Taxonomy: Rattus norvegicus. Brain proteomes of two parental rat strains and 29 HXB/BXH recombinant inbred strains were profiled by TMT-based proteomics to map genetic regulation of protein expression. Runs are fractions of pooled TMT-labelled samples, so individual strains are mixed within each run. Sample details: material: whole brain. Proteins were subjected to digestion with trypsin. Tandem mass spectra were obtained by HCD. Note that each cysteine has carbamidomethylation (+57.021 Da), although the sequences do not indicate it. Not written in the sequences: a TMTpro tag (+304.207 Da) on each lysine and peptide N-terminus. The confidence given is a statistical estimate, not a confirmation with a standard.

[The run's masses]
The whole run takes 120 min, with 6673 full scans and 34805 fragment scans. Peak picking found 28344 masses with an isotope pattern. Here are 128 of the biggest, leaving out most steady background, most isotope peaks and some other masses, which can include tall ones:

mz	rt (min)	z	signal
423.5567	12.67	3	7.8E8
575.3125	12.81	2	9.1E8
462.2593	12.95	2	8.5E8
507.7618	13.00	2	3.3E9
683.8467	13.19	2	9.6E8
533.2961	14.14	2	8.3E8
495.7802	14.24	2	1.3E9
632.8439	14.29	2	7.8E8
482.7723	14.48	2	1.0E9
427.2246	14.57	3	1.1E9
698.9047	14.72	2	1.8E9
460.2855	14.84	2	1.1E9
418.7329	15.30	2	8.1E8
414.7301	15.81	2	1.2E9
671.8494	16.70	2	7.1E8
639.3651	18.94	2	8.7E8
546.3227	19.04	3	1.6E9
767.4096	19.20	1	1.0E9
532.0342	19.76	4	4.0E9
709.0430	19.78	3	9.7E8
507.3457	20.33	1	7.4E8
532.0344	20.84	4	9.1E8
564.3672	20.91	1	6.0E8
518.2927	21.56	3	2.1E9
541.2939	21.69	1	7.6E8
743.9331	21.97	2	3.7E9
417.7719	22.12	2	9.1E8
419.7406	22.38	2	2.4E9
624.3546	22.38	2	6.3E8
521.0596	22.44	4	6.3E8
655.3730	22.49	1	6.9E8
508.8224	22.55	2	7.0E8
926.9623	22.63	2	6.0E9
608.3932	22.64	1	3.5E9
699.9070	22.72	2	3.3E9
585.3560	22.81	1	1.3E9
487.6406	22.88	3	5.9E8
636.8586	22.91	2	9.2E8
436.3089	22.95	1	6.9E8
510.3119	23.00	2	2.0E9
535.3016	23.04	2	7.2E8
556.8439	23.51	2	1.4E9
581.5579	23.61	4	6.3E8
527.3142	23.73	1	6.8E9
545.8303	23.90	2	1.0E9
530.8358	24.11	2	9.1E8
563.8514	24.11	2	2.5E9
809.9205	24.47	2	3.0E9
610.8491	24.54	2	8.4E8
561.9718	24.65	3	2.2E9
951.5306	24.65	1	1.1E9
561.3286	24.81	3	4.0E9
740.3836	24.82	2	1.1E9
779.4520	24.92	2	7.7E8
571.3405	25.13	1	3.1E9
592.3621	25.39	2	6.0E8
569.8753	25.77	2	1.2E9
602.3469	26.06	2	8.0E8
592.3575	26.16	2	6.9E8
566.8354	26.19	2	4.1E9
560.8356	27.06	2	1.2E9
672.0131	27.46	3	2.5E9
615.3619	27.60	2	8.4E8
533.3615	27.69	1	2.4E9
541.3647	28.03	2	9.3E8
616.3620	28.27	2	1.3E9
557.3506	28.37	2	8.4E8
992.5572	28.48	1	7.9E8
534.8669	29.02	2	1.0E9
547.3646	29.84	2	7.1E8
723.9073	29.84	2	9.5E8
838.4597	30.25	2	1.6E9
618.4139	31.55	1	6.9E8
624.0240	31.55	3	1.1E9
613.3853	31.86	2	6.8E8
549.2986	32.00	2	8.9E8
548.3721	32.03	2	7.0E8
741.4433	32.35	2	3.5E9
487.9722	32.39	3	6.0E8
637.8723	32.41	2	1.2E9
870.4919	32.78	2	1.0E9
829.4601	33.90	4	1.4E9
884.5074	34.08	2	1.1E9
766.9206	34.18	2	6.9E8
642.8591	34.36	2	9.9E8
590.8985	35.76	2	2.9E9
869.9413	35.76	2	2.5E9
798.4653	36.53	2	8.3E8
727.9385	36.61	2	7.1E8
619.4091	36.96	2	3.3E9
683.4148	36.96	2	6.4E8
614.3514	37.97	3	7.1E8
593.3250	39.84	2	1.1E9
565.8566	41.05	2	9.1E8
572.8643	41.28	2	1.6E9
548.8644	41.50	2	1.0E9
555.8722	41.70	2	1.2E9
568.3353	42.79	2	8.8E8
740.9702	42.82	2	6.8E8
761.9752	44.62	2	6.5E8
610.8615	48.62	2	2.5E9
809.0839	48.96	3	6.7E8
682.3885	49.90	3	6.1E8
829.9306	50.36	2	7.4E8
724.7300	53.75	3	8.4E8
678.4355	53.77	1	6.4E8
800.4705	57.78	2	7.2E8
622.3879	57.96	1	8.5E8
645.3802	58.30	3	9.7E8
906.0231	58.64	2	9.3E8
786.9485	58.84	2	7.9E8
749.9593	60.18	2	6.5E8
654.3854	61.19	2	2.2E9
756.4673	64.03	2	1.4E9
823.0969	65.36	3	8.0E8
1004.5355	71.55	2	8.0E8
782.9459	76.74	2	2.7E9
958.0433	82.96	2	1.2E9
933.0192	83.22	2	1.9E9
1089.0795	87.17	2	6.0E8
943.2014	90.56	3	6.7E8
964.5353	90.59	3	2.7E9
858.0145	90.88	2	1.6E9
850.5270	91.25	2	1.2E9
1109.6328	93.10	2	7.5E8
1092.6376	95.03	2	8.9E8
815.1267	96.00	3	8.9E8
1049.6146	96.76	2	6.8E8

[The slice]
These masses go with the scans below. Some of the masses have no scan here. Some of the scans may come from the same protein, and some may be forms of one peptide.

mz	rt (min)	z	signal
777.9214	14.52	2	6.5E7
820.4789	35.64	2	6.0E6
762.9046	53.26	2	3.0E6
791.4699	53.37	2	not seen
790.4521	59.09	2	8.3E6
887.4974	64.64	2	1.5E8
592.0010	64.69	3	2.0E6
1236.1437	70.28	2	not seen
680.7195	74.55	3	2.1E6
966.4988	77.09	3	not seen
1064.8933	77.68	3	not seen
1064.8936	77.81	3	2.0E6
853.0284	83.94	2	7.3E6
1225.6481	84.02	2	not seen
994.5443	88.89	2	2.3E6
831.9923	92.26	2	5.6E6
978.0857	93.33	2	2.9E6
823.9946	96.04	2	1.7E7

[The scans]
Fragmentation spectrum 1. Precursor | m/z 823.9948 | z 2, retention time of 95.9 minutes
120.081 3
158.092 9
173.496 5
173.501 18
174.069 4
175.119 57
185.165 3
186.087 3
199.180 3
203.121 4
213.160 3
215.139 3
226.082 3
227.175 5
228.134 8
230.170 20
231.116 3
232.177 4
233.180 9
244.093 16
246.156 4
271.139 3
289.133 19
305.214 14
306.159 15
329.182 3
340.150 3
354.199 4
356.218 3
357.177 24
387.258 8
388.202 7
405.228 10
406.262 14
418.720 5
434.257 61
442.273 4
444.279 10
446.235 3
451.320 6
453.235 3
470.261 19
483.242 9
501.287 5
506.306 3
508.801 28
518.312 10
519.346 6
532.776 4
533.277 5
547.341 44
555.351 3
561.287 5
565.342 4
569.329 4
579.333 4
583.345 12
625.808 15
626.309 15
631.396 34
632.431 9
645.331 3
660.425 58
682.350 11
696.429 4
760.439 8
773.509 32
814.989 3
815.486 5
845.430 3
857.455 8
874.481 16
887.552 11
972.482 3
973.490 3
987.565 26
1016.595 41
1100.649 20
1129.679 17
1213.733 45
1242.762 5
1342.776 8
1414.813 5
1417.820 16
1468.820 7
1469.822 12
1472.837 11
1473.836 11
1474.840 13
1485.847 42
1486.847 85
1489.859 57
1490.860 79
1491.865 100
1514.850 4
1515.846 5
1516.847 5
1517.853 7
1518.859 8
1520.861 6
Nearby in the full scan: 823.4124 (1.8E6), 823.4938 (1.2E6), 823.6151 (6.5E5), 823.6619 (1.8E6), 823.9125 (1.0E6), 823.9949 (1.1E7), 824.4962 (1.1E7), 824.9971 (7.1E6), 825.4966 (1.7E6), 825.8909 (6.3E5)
Peak labels: [(158.092, "y1-NH3"), (175.119, "y1"), (185.165, "internal LV-CO"), (199.180, "internal LI-CO"), (203.121, "internal VM-CO"), (213.160, "internal LV"), (226.082, "internal NE-H2O"), (227.175, "internal LI"), (228.134, "internal IN"), (231.116, "internal VM"), (244.093, "internal NE"), (289.133, "y2-NH3"), (305.214, "whole tag"), (306.159, "y2"), (356.218, "internal EIL"), (357.177, "internal INE"), (388.202, "y3-NH3"), (405.228, "y3"), (406.262, "a1"), (434.257, "b1"), (470.261, "internal IINE"), (501.287, "y4-NH3"), (518.312, "y4"), (519.346, "a2"), (547.341, "b2"), (631.396, "y5"), (632.431, "a3"), (660.425, "b3"), (760.439, "y6"), (773.509, "b4"), (814.989, "parent-H2O^2"), (815.486, "parent-NH3^2"), (857.455, "y7-NH3"), (874.481, "y7"), (887.552, "b5"), (987.565, "y8"), (1016.595, "b6"), (1100.649, "y9"), (1129.679, "b7"), (1213.733, "y10"), (1242.762, "b8")]
Interpretation: ELIINEILVMR 99%
Source protein: Serine/threonine-protein kinase PAK 3 (Pak3, Q62829) (or a close relative)

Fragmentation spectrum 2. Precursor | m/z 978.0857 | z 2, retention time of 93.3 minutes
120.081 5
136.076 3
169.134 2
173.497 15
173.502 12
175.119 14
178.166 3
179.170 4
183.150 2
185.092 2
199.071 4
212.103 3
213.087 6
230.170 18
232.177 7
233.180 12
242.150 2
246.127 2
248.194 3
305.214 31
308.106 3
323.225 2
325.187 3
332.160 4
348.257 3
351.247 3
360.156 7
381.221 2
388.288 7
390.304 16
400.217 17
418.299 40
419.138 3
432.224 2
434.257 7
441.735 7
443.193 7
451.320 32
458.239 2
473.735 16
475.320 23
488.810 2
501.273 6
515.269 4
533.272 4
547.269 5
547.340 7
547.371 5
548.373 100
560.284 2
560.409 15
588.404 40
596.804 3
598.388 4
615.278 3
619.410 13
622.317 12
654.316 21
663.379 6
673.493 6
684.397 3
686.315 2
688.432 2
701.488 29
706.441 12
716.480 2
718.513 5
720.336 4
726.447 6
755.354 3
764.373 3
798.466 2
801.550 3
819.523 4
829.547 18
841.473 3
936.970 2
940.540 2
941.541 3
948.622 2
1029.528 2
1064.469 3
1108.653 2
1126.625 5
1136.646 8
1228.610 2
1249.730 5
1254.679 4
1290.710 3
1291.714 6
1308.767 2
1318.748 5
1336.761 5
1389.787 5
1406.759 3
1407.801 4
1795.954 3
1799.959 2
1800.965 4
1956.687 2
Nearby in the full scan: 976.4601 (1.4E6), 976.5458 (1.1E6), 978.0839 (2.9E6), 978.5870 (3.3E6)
Peak labels: [(120.081, "imm(F)"), (242.150, "internal IQ"), (305.214, "whole tag"), (308.106, "internal FC"), (390.304, "a1"), (418.299, "b1"), (451.320, "y1"), (475.320, "b2"), (548.373, "y2"), (560.409, "a3"), (588.404, "b3"), (619.410, "y3"), (673.493, "a4"), (688.432, "y4-H2O"), (701.488, "b4"), (706.441, "y4"), (801.550, "a5"), (819.523, "y5"), (829.547, "b5"), (1108.653, "a7"), (1126.625, "y7"), (1136.646, "b7"), (1249.730, "b8"), (1254.679, "y8"), (1308.767, "a9"), (1318.748, "b9-H2O"), (1336.761, "b9"), (1389.787, "b10-H2O"), (1407.801, "b10")]
Interpretation: IGLIQFCLSAPK 99%
Source protein: T-complex protein 1 subunit delta (Cct4, Q7TPB1)

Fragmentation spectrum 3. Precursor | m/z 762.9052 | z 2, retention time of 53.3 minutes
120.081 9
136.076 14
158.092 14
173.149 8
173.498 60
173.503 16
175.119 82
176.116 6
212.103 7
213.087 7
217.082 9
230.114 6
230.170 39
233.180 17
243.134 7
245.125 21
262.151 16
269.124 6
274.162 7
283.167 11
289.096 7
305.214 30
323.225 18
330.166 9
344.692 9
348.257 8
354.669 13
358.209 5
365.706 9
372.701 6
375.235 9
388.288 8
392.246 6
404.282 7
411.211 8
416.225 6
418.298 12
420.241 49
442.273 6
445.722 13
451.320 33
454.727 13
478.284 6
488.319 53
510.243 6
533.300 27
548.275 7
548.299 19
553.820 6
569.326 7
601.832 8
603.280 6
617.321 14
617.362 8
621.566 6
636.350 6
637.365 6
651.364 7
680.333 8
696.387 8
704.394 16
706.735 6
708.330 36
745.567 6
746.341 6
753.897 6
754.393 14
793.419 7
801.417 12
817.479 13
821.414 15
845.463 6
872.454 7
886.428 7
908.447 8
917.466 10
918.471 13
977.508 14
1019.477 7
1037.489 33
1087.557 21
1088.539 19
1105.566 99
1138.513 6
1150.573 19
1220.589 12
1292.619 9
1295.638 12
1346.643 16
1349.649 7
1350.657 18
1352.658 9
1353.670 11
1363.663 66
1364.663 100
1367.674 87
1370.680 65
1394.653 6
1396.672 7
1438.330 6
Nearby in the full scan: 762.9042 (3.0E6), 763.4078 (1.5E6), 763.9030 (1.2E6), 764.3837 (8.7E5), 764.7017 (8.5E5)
Peak labels: [(158.092, "y1-NH3"), (175.119, "y1"), (245.125, "y2-NH3"), (262.151, "y2"), (305.214, "whole tag"), (330.166, "internal ISE"), (358.209, "y3-NH3"), (375.235, "y3"), (392.246, "a1"), (420.241, "b1"), (488.319, "y4"), (548.299, "b2"), (617.362, "y5"), (680.333, "a3"), (704.394, "y6"), (708.330, "b3"), (753.897, "parent-H2O^2"), (754.393, "parent-NH3^2"), (793.419, "a4"), (817.479, "y7"), (821.414, "b4"), (908.447, "b5"), (977.508, "y8"), (1019.477, "b6-H2O"), (1037.489, "b6"), (1087.557, "y9-H2O"), (1088.539, "y9-NH3"), (1105.566, "y9"), (1150.573, "b7")]
Interpretation: DQCISELISR 99%
Source protein: RB1-inducible coiled-coil protein 1 (Rb1cc1, D3ZHK4)

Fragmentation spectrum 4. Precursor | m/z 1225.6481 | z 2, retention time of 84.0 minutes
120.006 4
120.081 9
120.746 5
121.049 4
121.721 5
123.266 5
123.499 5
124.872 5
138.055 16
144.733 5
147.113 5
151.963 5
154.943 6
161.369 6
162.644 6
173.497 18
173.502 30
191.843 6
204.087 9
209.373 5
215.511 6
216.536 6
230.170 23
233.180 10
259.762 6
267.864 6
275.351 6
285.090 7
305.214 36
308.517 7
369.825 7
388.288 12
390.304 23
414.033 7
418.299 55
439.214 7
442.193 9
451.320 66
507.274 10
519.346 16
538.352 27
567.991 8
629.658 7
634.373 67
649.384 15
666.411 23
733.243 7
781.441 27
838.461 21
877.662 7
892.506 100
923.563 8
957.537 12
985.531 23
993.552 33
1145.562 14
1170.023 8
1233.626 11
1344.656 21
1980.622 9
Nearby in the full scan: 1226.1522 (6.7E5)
Peak labels: [(120.081, "imm(F)"), (305.214, "whole tag"), (390.304, "a1"), (418.299, "b1"), (442.193, "internal PEQS"), (451.320, "y1"), (519.346, "b2"), (538.352, "y2"), (634.373, "b3"), (649.384, "y3-NH3"), (666.411, "y3"), (781.441, "b4"), (838.461, "b5"), (892.506, "y5"), (957.537, "a6"), (985.531, "b6"), (993.552, "y6"), (1145.562, "b7"), (1344.656, "b9")]
Interpretation: LTDFGFCAQITPEQSK 99%
Source protein: Serine/threonine-protein kinase PAK 3 (Pak3, Q62829) (or a close relative)

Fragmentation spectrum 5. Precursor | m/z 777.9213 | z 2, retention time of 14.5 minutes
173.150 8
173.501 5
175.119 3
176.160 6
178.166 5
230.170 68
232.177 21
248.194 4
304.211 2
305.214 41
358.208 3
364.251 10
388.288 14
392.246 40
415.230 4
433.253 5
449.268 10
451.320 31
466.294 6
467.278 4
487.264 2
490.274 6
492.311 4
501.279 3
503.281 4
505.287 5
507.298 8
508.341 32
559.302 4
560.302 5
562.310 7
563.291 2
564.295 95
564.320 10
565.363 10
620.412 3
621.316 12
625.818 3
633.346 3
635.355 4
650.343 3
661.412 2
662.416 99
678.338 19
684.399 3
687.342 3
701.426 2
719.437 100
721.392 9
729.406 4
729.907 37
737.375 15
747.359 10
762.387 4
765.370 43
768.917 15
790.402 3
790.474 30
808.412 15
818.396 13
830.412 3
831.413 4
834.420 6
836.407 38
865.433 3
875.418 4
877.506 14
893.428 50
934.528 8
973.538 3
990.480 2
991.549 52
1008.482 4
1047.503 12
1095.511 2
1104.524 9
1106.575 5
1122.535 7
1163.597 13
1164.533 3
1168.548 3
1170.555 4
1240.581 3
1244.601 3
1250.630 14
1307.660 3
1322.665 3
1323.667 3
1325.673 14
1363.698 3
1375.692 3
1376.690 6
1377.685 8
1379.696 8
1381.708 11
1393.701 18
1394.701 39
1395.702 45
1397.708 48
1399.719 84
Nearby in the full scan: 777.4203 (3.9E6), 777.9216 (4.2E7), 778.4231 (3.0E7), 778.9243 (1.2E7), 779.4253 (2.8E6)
Peak labels: [(305.214, "whole tag"), (364.251, "a1"), (392.246, "b1"), (449.268, "b2"), (451.320, "y1"), (508.341, "y2"), (564.295, "b3"), (565.363, "y3"), (621.316, "b4"), (650.343, "a5"), (662.416, "y4"), (678.338, "b5"), (719.437, "y5"), (737.375, "a6"), (747.359, "b6-H2O"), (765.370, "b6"), (768.917, "parent-H2O^2"), (790.474, "y6"), (808.412, "a7"), (818.396, "b7-H2O"), (836.407, "b7"), (865.433, "a8"), (875.418, "b8-H2O"), (877.506, "y7"), (893.428, "b8"), (934.528, "y8"), (973.538, "y9-H2O"), (990.480, "b9"), (991.549, "y9"), (1047.503, "b10"), (1104.524, "b11"), (1106.575, "y10"), (1163.597, "y11")]
Interpretation: SGDGGSAGPGGK 99%
Source protein: Protein CDV3 homolog (Cdv3, Q5XIM5)

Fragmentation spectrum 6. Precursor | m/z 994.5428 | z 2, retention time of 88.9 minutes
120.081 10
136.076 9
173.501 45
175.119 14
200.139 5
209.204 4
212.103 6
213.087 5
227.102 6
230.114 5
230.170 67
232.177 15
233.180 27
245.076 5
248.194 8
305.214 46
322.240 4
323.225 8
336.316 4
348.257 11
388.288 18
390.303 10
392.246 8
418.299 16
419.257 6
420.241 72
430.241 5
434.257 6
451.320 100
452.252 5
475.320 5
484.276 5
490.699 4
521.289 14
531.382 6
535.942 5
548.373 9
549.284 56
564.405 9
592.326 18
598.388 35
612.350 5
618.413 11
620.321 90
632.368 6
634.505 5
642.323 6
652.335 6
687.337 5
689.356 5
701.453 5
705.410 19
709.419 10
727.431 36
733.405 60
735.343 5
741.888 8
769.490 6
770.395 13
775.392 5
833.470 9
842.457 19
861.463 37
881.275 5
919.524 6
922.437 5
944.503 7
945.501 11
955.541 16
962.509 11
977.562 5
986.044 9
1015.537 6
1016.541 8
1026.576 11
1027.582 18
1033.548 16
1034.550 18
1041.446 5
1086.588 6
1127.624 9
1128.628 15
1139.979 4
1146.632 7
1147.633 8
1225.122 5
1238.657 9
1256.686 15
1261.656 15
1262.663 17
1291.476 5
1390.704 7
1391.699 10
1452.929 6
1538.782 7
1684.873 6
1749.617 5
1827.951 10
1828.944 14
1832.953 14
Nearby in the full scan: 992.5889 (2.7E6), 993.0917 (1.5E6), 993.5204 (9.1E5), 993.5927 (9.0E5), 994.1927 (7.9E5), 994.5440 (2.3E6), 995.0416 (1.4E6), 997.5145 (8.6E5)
Peak labels: [(120.081, "imm(F)"), (212.103, "internal QT-H2O"), (230.114, "internal QT"), (245.076, "internal DE"), (305.214, "whole tag"), (392.246, "a1"), (420.241, "b1"), (451.320, "y1"), (521.289, "a2"), (549.284, "b2"), (592.326, "a3"), (598.388, "y2"), (620.321, "b3"), (705.410, "a4"), (709.419, "y3-H2O"), (727.431, "y3"), (733.405, "b4"), (833.470, "a5"), (842.457, "y4"), (861.463, "b5"), (944.503, "b6-H2O"), (955.541, "y5"), (962.509, "b6"), (1015.537, "b7-H2O"), (1026.576, "y6"), (1033.548, "b7"), (1034.550, "b7 isotope"), (1127.624, "y7"), (1128.628, "b8-H2O"), (1146.632, "b8"), (1147.633, "b8 isotope"), (1238.657, "y8-NH3"), (1261.656, "b9"), (1262.663, "b9 isotope"), (1390.704, "b10"), (1391.699, "b10 isotope")]
Interpretation: DEAIQTALDEFK 99%
Source protein: RB1-inducible coiled-coil protein 1 (Rb1cc1, D3ZHK4)

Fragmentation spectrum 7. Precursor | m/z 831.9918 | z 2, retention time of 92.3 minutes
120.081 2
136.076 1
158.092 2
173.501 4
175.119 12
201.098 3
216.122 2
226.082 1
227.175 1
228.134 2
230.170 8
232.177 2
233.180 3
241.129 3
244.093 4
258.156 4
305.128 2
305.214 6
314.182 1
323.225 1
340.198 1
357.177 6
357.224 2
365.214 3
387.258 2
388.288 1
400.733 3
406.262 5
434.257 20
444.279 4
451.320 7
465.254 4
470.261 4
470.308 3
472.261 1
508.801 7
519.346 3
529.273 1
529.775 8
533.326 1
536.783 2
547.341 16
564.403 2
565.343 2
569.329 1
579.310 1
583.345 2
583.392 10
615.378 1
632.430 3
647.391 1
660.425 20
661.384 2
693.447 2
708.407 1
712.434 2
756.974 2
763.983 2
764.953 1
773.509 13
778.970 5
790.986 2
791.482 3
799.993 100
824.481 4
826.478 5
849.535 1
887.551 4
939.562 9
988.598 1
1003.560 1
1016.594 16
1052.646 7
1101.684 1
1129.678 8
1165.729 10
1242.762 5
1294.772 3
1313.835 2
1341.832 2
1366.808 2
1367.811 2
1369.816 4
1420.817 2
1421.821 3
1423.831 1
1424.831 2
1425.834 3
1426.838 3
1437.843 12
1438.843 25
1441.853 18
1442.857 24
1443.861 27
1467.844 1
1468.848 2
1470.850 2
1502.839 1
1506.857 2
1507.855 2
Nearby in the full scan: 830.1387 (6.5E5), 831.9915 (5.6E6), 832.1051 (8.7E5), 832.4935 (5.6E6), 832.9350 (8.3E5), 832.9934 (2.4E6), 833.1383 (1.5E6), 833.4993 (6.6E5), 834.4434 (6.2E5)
Relative to scan 1, this peptide measures about 15.99 Da heavier. Shared peaks include scan 1's b2, b3, b4, b5, b6, b7, b8 and y1. Moved by the same mass: that scan's y5 to 647.391, y8 to 1003.560.
Peak labels: [(158.092, "y1-NH3"), (175.119, "y1"), (258.156, "y2-CH4SO"), (305.128, "y2-NH3"), (305.214, "whole tag"), (357.177, "internal INE"), (357.224, "y3-CH4SO"), (406.262, "a1"), (434.257, "b1"), (470.261, "internal IINE"), (470.308, "y4-CH4SO"), (519.346, "a2"), (547.341, "b2"), (583.392, "y5-CH4SO"), (632.430, "a3"), (647.391, "y5"), (660.425, "b3"), (712.434, "y6-CH4SO"), (773.509, "b4"), (799.993, "parent-CH4SO^2"), (826.478, "y7-CH4SO"), (887.551, "b5"), (939.562, "y8-CH4SO"), (988.598, "a6"), (1003.560, "y8"), (1016.594, "b6"), (1052.646, "y9-CH4SO"), (1101.684, "a7"), (1129.678, "b7"), (1165.729, "y10-CH4SO"), (1242.762, "b8"), (1313.835, "a9"), (1341.832, "b9"), (1470.850, "b10-H2O")]
Interpretation: ELIINEILVM(+15.99)R 99%
Source protein: Serine/threonine-protein kinase PAK 3 (Pak3, Q62829) (or a close relative)

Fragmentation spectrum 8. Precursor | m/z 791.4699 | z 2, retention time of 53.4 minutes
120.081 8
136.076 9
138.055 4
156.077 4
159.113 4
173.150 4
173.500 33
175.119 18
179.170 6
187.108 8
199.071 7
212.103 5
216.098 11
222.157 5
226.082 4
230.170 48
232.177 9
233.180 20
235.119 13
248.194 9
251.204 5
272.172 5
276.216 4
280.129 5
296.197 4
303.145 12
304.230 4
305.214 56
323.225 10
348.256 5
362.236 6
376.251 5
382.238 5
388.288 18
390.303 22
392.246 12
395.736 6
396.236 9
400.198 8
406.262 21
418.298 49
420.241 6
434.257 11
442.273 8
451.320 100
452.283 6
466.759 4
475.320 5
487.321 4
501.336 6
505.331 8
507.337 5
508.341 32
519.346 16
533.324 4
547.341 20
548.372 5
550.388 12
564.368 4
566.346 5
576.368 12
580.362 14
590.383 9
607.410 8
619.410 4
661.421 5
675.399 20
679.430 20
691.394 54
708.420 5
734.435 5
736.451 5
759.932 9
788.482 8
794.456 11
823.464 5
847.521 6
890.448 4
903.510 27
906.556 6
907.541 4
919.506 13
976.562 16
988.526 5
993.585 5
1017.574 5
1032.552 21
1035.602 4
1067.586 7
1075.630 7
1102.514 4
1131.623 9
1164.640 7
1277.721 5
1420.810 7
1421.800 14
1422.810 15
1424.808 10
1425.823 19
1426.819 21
Peak labels: [(305.214, "whole tag"), (390.303, "a1"), (418.298, "b1"), (451.320, "y1"), (519.346, "a2"), (547.341, "b2"), (550.388, "y2"), (661.421, "y3-H2O"), (675.399, "b3"), (679.430, "y3"), (788.482, "b4"), (794.456, "y4"), (903.510, "b5"), (907.541, "y5"), (1032.552, "b6"), (1035.602, "y6"), (1131.623, "b7"), (1164.640, "y7")]
Interpretation: IEQLDEVK 99%
Source protein: Nischarin (Nisch, Q4G017)
Likely also present: SLADVESQVSVQNQEK/3 at m/z 790.43, with b2 505.331, b3 576.368, y2 580.362, b4 691.394, y3 708.420, b6 919.506

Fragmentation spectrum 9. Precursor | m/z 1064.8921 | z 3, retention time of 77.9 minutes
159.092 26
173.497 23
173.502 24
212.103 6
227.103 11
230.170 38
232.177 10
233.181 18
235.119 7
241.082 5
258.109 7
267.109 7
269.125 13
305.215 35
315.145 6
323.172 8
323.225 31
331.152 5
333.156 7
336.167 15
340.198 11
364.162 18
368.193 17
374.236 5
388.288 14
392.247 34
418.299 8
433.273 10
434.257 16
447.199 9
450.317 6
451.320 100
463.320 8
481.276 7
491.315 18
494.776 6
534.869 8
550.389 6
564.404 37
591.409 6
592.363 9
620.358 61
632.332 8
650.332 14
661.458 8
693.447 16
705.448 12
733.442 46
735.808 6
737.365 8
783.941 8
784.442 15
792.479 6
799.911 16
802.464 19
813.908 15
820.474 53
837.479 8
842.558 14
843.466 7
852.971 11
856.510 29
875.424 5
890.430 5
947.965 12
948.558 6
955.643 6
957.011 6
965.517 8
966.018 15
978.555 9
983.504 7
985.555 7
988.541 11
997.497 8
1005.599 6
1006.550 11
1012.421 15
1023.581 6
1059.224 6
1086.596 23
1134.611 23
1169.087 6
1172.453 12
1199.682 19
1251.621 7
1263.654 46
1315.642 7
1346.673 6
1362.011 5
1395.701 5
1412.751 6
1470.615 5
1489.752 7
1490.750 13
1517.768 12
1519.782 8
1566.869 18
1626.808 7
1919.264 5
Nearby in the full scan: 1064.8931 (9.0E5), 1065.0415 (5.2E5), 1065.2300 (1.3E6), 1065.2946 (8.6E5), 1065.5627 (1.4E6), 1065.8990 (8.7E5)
Peak labels: [(159.092, "imm(W)"), (212.103, "internal PN"), (227.103, "internal EP"), (235.119, "internal HP"), (258.109, "internal QE"), (267.109, "internal EH"), (269.125, "internal PNG"), (305.215, "whole tag"), (315.145, "internal WQ"), (364.162, "internal PEH"), (368.193, "internal PNGV"), (392.247, "b1"), (451.320, "y1"), (463.320, "a2"), (481.276, "internal PNGVI"), (491.315, "b2"), (564.404, "y2"), (592.363, "a3"), (620.358, "b3"), (693.447, "y3"), (705.448, "a4"), (733.442, "b4"), (783.941, "y11^2"), (792.479, "a5"), (802.464, "b5-H2O"), (813.908, "b11^2"), (820.474, "b5"), (843.466, "y12-H2O^2"), (856.510, "y4"), (947.965, "b14^2"), (957.011, "y14-NH3^2"), (965.517, "y14^2"), (966.018, "y14^2 isotope"), (978.555, "a6"), (985.555, "y5"), (988.541, "b6-H2O"), (997.497, "b15^2"), (1006.550, "b6"), (1059.224, "parent-NH3^3"), (1086.596, "y6"), (1134.611, "b7"), (1169.087, "b18^2"), (1199.682, "y7"), (1263.654, "b8"), (1489.752, "b10"), (1566.869, "y11"), (1626.808, "b11")]
Interpretation: SVELSWQEPEHPNGVITEYEIK 99%
Source protein: Ephrin type-A receptor 7 (Epha7, P54759)

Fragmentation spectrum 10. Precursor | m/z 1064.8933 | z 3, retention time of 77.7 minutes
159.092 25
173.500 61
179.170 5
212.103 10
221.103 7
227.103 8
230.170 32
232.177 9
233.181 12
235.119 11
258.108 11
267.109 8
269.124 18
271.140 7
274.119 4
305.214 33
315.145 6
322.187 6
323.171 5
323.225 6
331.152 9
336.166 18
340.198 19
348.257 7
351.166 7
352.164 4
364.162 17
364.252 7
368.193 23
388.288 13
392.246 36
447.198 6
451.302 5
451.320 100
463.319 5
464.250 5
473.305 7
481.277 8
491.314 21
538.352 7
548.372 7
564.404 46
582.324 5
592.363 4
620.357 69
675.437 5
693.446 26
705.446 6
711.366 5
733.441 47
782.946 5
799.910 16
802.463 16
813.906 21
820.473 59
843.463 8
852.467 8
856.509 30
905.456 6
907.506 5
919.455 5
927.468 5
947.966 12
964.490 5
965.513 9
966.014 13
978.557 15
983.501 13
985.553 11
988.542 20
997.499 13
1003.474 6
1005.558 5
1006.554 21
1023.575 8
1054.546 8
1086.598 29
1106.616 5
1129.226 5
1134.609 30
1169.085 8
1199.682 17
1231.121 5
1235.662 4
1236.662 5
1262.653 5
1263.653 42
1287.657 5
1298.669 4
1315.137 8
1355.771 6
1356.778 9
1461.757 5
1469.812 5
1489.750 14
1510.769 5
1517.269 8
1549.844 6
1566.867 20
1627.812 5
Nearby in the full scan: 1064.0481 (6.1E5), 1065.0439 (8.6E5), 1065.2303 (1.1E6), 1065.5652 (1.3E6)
The same precursor as scan 9 and at about the same time. The peaks in common include that scan's y2, y3, y4, y5, y6, y7, y11 and y14^2.
Peak labels: [(159.092, "imm(W)"), (212.103, "internal PN"), (227.103, "internal EP"), (235.119, "internal HP"), (258.108, "internal QE"), (267.109, "internal EH"), (269.124, "internal PNG"), (271.140, "internal NGV"), (274.119, "internal SW"), (305.214, "whole tag"), (315.145, "internal WQ"), (364.162, "internal PEH"), (364.252, "a1"), (368.193, "internal PNGV"), (392.246, "b1"), (451.320, "y1"), (463.319, "a2"), (473.305, "b2-H2O"), (481.277, "internal PNGVI"), (491.314, "b2"), (564.404, "y2"), (582.324, "internal PNGVIT"), (592.363, "a3"), (620.357, "b3"), (675.437, "y3-H2O"), (693.446, "y3"), (705.446, "a4"), (733.441, "b4"), (802.463, "b5-H2O"), (813.906, "b11^2"), (820.473, "b5"), (843.463, "y12-H2O^2"), (852.467, "y12^2"), (856.509, "y4"), (919.455, "b13^2"), (947.966, "b14^2"), (965.513, "y14^2"), (966.014, "y14^2 isotope"), (978.557, "a6"), (985.553, "y5"), (988.542, "b6-H2O"), (997.499, "b15^2"), (1006.554, "b6"), (1086.598, "y6"), (1106.616, "a7"), (1134.609, "b7"), (1169.085, "b18^2"), (1199.682, "y7"), (1235.662, "a8"), (1236.662, "a8 isotope"), (1263.653, "b8"), (1315.137, "b20^2"), (1355.771, "y9"), (1356.778, "y9 isotope"), (1461.757, "a10"), (1469.812, "y10"), (1489.750, "b10"), (1549.844, "y11-NH3"), (1566.867, "y11")]
Interpretation: SVELSWQEPEHPNGVITEYEIK 99%
Source protein: Ephrin type-A receptor 7 (Epha7, P54759)

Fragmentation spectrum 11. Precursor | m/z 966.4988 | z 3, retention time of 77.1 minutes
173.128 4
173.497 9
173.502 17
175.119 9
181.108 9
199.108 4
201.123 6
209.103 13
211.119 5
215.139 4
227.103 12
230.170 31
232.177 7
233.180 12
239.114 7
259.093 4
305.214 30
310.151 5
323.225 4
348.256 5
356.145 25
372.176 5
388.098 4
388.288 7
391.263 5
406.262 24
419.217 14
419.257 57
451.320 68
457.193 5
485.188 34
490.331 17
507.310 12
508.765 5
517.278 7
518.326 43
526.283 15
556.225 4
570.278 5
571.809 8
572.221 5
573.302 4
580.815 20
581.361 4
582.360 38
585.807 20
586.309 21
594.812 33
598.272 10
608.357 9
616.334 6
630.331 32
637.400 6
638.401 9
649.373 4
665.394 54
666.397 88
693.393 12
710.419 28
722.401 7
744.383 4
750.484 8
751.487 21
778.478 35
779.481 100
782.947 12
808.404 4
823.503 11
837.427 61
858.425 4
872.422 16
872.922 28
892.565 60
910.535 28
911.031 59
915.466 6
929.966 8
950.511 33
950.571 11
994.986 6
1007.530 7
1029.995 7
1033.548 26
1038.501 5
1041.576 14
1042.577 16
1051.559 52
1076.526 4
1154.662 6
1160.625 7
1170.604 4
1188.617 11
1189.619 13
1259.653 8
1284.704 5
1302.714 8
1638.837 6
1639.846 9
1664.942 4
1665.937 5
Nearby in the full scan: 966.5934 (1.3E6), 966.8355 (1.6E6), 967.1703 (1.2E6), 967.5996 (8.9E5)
Peak labels: [(305.214, "whole tag"), (310.151, "internal THA"), (356.145, "internal PEE"), (372.176, "internal EEI"), (406.262, "b1"), (451.320, "y1"), (485.188, "internal PEEE"), (507.310, "b2"), (582.360, "y2"), (585.807, "b8-H2O^2"), (586.309, "b8-H2O^2 isotope"), (594.812, "b8^2"), (598.272, "internal PEEEI"), (608.357, "b3"), (630.331, "b9^2"), (693.393, "y3-NH3"), (710.419, "y3"), (722.401, "b4"), (823.503, "y4"), (837.427, "b5"), (872.422, "b13^2"), (872.922, "b13^2 isotope"), (910.535, "y5"), (915.466, "y13-NH3^2"), (950.511, "b6"), (1033.548, "b7-H2O"), (1041.576, "y6"), (1042.577, "y6 isotope"), (1051.559, "b7"), (1154.662, "y7"), (1160.625, "a8"), (1170.604, "b8-H2O"), (1188.617, "b8"), (1189.619, "b8 isotope"), (1259.653, "b9"), (1638.837, "y11"), (1639.846, "y11 isotope")]
Interpretation: TTTNDLTHAPEEEIMSLQMK 99%
Source protein: Neuroligin-1 (Nlgn1, Q62765)

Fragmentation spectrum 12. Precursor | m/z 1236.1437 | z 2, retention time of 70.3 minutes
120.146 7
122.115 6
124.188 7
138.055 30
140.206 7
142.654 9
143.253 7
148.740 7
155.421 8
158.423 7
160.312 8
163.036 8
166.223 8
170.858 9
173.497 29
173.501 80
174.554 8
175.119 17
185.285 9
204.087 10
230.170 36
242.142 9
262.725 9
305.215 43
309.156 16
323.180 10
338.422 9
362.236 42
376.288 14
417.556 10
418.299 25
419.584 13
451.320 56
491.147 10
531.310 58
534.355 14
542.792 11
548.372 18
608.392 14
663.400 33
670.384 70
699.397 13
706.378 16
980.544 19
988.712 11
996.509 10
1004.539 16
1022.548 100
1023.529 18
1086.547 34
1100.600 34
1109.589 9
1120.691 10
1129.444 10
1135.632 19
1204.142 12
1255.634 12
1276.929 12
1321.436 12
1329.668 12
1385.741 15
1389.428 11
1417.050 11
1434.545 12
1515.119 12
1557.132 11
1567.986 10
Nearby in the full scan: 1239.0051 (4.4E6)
Peak labels: [(305.215, "whole tag"), (309.156, "internal PPN"), (362.236, "b1"), (451.320, "y1"), (534.355, "y2-CH4SO"), (663.400, "y3-CH4SO"), (670.384, "b4"), (980.544, "b7"), (1022.548, "y6-CH4SO"), (1086.547, "y6"), (1109.589, "b8"), (1135.632, "y7-CH4SO"), (1204.142, "parent-CH4SO^2"), (1255.634, "b9-NH3"), (1385.741, "b10")]
Interpretation: GPPNPNVEYIPFDEM(+15.99)K 60%; else something unlisted 40%
Source protein: Protein phosphatase 4, regulatory subunit 2 (Ppp4r2, D4A8H5), if the peptide is right

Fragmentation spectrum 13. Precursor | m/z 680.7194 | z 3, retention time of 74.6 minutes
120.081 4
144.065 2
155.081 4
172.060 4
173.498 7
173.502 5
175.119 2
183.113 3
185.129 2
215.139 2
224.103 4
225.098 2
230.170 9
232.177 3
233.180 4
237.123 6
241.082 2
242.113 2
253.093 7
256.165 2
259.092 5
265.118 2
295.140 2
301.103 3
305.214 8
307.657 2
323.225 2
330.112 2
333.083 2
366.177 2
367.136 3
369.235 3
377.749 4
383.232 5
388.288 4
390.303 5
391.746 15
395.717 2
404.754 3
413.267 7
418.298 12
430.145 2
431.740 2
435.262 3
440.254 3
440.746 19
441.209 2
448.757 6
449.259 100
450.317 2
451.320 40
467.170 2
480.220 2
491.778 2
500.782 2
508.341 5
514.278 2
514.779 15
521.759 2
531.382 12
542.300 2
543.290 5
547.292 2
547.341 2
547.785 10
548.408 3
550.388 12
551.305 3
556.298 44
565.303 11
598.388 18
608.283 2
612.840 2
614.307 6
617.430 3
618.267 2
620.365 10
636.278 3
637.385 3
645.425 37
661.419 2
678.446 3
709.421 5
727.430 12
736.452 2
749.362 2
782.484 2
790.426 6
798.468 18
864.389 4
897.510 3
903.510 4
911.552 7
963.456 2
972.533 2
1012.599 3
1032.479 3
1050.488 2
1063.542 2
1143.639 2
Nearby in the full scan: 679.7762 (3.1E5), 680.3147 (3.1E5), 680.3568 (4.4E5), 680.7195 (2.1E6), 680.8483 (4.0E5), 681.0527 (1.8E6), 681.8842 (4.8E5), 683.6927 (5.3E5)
Peak labels: [(120.081, "imm(F)"), (185.129, "internal LA"), (215.139, "internal TL"), (225.098, "internal HD-CO"), (253.093, "internal HD"), (305.214, "whole tag"), (367.136, "internal NHD"), (383.232, "b4-NH3^2"), (390.303, "a1"), (391.746, "b4^2"), (418.298, "b1"), (440.254, "b5-H2O^2"), (440.746, "b5-NH3^2"), (449.259, "b5^2"), (451.320, "y1"), (480.220, "internal LNHD"), (514.779, "b6^2"), (531.382, "b2"), (556.298, "b7-H2O^2"), (565.303, "b7^2"), (598.388, "y2"), (612.840, "b8-H2O^2"), (617.430, "a3"), (645.425, "b3"), (709.421, "y3-H2O"), (727.430, "y3"), (782.484, "b4"), (798.468, "y4"), (897.510, "b5"), (911.552, "y5"), (1012.599, "y6"), (1143.639, "y7")]
Interpretation: ILNHDMTLAEFK 99%
Source protein: COX15 homolog, cytochrome c oxidase assembly protein (Yeast), isoform CRA_a (Cox15, A6JHD6)

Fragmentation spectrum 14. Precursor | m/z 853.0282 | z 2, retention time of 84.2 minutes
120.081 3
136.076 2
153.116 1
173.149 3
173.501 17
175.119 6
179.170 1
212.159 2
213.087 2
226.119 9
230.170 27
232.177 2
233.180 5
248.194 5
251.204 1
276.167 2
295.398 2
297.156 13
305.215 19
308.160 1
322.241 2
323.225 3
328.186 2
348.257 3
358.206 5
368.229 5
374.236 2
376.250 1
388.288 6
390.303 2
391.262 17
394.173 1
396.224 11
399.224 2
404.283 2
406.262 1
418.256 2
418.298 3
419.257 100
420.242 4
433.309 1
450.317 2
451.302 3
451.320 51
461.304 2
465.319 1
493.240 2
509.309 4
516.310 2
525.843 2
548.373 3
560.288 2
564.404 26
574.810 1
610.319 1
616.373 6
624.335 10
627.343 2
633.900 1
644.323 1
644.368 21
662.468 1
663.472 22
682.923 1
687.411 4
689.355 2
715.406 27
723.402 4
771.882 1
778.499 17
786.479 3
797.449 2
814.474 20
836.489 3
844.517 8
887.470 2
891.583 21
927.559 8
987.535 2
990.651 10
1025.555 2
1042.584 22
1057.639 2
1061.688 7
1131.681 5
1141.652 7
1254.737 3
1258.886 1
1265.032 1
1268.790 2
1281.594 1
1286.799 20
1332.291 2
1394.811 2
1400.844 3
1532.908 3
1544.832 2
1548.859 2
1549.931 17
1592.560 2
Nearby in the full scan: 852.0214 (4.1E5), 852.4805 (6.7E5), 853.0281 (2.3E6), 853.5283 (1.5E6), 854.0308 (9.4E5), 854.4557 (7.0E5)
Peak labels: [(226.119, "internal PQ"), (297.156, "internal PQA"), (305.215, "whole tag"), (328.186, "internal VLD"), (391.262, "a1"), (396.224, "internal PQAV"), (399.224, "internal AVLD"), (419.257, "b1"), (433.309, "y1-H2O"), (451.320, "y1"), (509.309, "internal PQAVL"), (516.310, "b2"), (564.404, "y2"), (616.373, "a3"), (624.335, "internal PQAVLD"), (627.343, "b3-NH3"), (644.368, "b3"), (663.472, "y3"), (687.411, "a4"), (715.406, "b4"), (778.499, "y4"), (786.479, "a5"), (797.449, "b5-NH3"), (814.474, "b5"), (844.517, "parent-NH3^2"), (891.583, "y5"), (927.559, "b6"), (990.651, "y6"), (1025.555, "b7-NH3"), (1042.584, "b7"), (1061.688, "y7"), (1141.652, "b8"), (1254.737, "b9"), (1268.790, "y9-H2O"), (1286.799, "y9")]
Interpretation: NPQAVLDVLK 99%
Source protein: Serine/threonine-protein kinase PAK 3 (Pak3, Q62829) (or a close relative)

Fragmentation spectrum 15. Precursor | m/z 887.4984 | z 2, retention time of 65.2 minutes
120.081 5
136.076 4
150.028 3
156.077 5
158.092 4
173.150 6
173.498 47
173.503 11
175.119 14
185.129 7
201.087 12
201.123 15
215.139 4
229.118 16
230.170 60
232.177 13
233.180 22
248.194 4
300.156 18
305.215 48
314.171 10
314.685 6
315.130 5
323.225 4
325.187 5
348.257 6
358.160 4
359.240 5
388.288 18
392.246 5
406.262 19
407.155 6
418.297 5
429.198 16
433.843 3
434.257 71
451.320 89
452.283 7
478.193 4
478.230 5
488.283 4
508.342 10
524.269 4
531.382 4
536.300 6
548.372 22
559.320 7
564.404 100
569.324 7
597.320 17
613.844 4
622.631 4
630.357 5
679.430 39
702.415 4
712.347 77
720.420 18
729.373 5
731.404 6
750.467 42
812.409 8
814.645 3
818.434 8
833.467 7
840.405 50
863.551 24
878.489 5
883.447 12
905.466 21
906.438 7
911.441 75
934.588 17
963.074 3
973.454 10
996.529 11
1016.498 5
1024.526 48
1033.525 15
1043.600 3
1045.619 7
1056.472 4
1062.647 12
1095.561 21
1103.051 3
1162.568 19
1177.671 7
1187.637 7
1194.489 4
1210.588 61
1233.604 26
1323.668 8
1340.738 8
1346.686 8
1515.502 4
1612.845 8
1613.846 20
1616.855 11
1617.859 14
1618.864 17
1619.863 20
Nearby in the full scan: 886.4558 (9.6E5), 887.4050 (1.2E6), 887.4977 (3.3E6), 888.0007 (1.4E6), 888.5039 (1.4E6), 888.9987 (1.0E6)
Peak labels: [(136.076, "imm(Y)"), (185.129, "internal AL"), (201.123, "internal DL-CO"), (229.118, "internal DL"), (300.156, "internal LAD"), (305.215, "whole tag"), (315.130, "internal DQA"), (406.262, "a1"), (407.155, "internal YDQ"), (434.257, "b1"), (451.320, "y1"), (478.193, "internal YDQA"), (564.404, "y2"), (569.324, "a2"), (597.320, "b2"), (679.430, "y3"), (712.347, "b3"), (750.467, "y4"), (812.409, "a4"), (840.405, "b4"), (863.551, "y5"), (878.489, "parent-H2O^2"), (883.447, "a5"), (911.441, "b5"), (934.588, "y6"), (996.529, "a6"), (1024.526, "b6"), (1045.619, "y7-NH3"), (1062.647, "y7"), (1095.561, "b7"), (1177.671, "y8"), (1210.588, "b8"), (1323.668, "b9"), (1340.738, "y9")]
Interpretation: EYDQALADLK 99%
Source protein: Peptidyl-prolyl cis-trans isomerase D (Ppid, Q6DGG0)

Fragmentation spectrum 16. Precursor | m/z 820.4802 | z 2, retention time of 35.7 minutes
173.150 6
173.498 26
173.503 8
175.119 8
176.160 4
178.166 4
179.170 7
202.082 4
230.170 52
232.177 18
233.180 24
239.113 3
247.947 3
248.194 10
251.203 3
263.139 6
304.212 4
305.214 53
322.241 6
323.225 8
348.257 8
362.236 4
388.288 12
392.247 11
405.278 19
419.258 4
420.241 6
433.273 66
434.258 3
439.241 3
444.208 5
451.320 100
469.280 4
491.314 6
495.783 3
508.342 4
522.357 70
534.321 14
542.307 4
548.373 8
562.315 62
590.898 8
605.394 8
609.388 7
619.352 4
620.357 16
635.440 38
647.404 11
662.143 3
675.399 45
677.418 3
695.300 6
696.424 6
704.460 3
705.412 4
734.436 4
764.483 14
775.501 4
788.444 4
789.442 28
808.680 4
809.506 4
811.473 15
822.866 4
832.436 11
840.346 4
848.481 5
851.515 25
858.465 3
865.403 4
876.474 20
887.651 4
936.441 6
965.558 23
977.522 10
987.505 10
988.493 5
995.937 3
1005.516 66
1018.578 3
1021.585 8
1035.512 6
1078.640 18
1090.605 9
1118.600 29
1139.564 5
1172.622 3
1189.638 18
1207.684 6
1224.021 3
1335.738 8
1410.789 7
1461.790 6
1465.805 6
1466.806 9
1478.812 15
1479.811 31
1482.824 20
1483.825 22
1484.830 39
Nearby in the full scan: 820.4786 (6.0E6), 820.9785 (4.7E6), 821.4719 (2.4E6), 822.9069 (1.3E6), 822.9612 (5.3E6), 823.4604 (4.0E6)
Peak labels: [(202.082, "internal NS"), (305.214, "whole tag"), (405.278, "a1"), (433.273, "b1"), (444.208, "internal ELNS"), (451.320, "y1"), (522.357, "y2"), (534.321, "a2"), (562.315, "b2"), (635.440, "y3"), (647.404, "a3"), (675.399, "b3"), (764.483, "y4"), (789.442, "b4"), (811.473, "parent-H2O^2"), (848.481, "a5"), (851.515, "y5"), (858.465, "b5-H2O"), (876.474, "b5"), (965.558, "y6"), (977.522, "a6"), (987.505, "b6-H2O"), (988.493, "b6-NH3"), (1005.516, "b6"), (1078.640, "y7"), (1090.605, "a7"), (1118.600, "b7"), (1189.638, "b8"), (1207.684, "y8")]
Interpretation: QELNSEIAK 99%
Source protein: Exostosin-like 3 (Extl3, F7F308)

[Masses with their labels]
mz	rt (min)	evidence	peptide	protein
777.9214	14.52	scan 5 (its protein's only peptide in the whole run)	SGDGGSAGPGGK	Cdv3 (rests on one peptide)
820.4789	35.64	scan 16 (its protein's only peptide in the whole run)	QELNSEIAK	Extl3 (rests on one peptide)
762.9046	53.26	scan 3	DQCISELISR	Rb1cc1
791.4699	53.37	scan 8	IEQLDEVK	Nisch
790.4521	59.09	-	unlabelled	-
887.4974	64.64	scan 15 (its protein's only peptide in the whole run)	EYDQALADLK	Ppid (rests on one peptide)
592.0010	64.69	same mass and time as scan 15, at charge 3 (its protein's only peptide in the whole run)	EYDQALADLK	Ppid (rests on one peptide)
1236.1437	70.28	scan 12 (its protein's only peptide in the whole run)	GPPNPNVEYIPFDEM(+15.99)K (uncertain)	Ppp4r2, if the peptide is right (rests on one peptide)
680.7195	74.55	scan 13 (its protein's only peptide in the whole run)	ILNHDMTLAEFK	Cox15 (rests on one peptide)
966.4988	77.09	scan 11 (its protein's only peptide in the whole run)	TTTNDLTHAPEEEIMSLQMK	Nlgn1 (rests on one peptide)
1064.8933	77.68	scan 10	SVELSWQEPEHPNGVITEYEIK	Epha7
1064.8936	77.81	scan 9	SVELSWQEPEHPNGVITEYEIK	Epha7
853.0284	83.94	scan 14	NPQAVLDVLK	Pak3 (or a close relative)
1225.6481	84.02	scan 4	LTDFGFCAQITPEQSK	Pak3 (or a close relative)
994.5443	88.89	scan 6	DEAIQTALDEFK	Rb1cc1
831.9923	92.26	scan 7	ELIINEILVM(+15.99)R	Pak3 (or a close relative)
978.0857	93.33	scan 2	IGLIQFCLSAPK	Cct4
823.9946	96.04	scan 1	ELIINEILVMR	Pak3 (or a close relative)

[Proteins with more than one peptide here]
- Scans 1, 4, 7 and 14: 3 peptides of Serine/threonine-protein kinase PAK 3 (Pak3, Q62829). These scans cover residues 115-124, 308-318 and 403-418 of its 544 residues. Each could also come from a close relative.
- Scans 3 and 6: 2 peptides of RB1-inducible coiled-coil protein 1 (Rb1cc1, D3ZHK4). These scans cover residues 1130-1139 and 1235-1246 of its 1588 residues.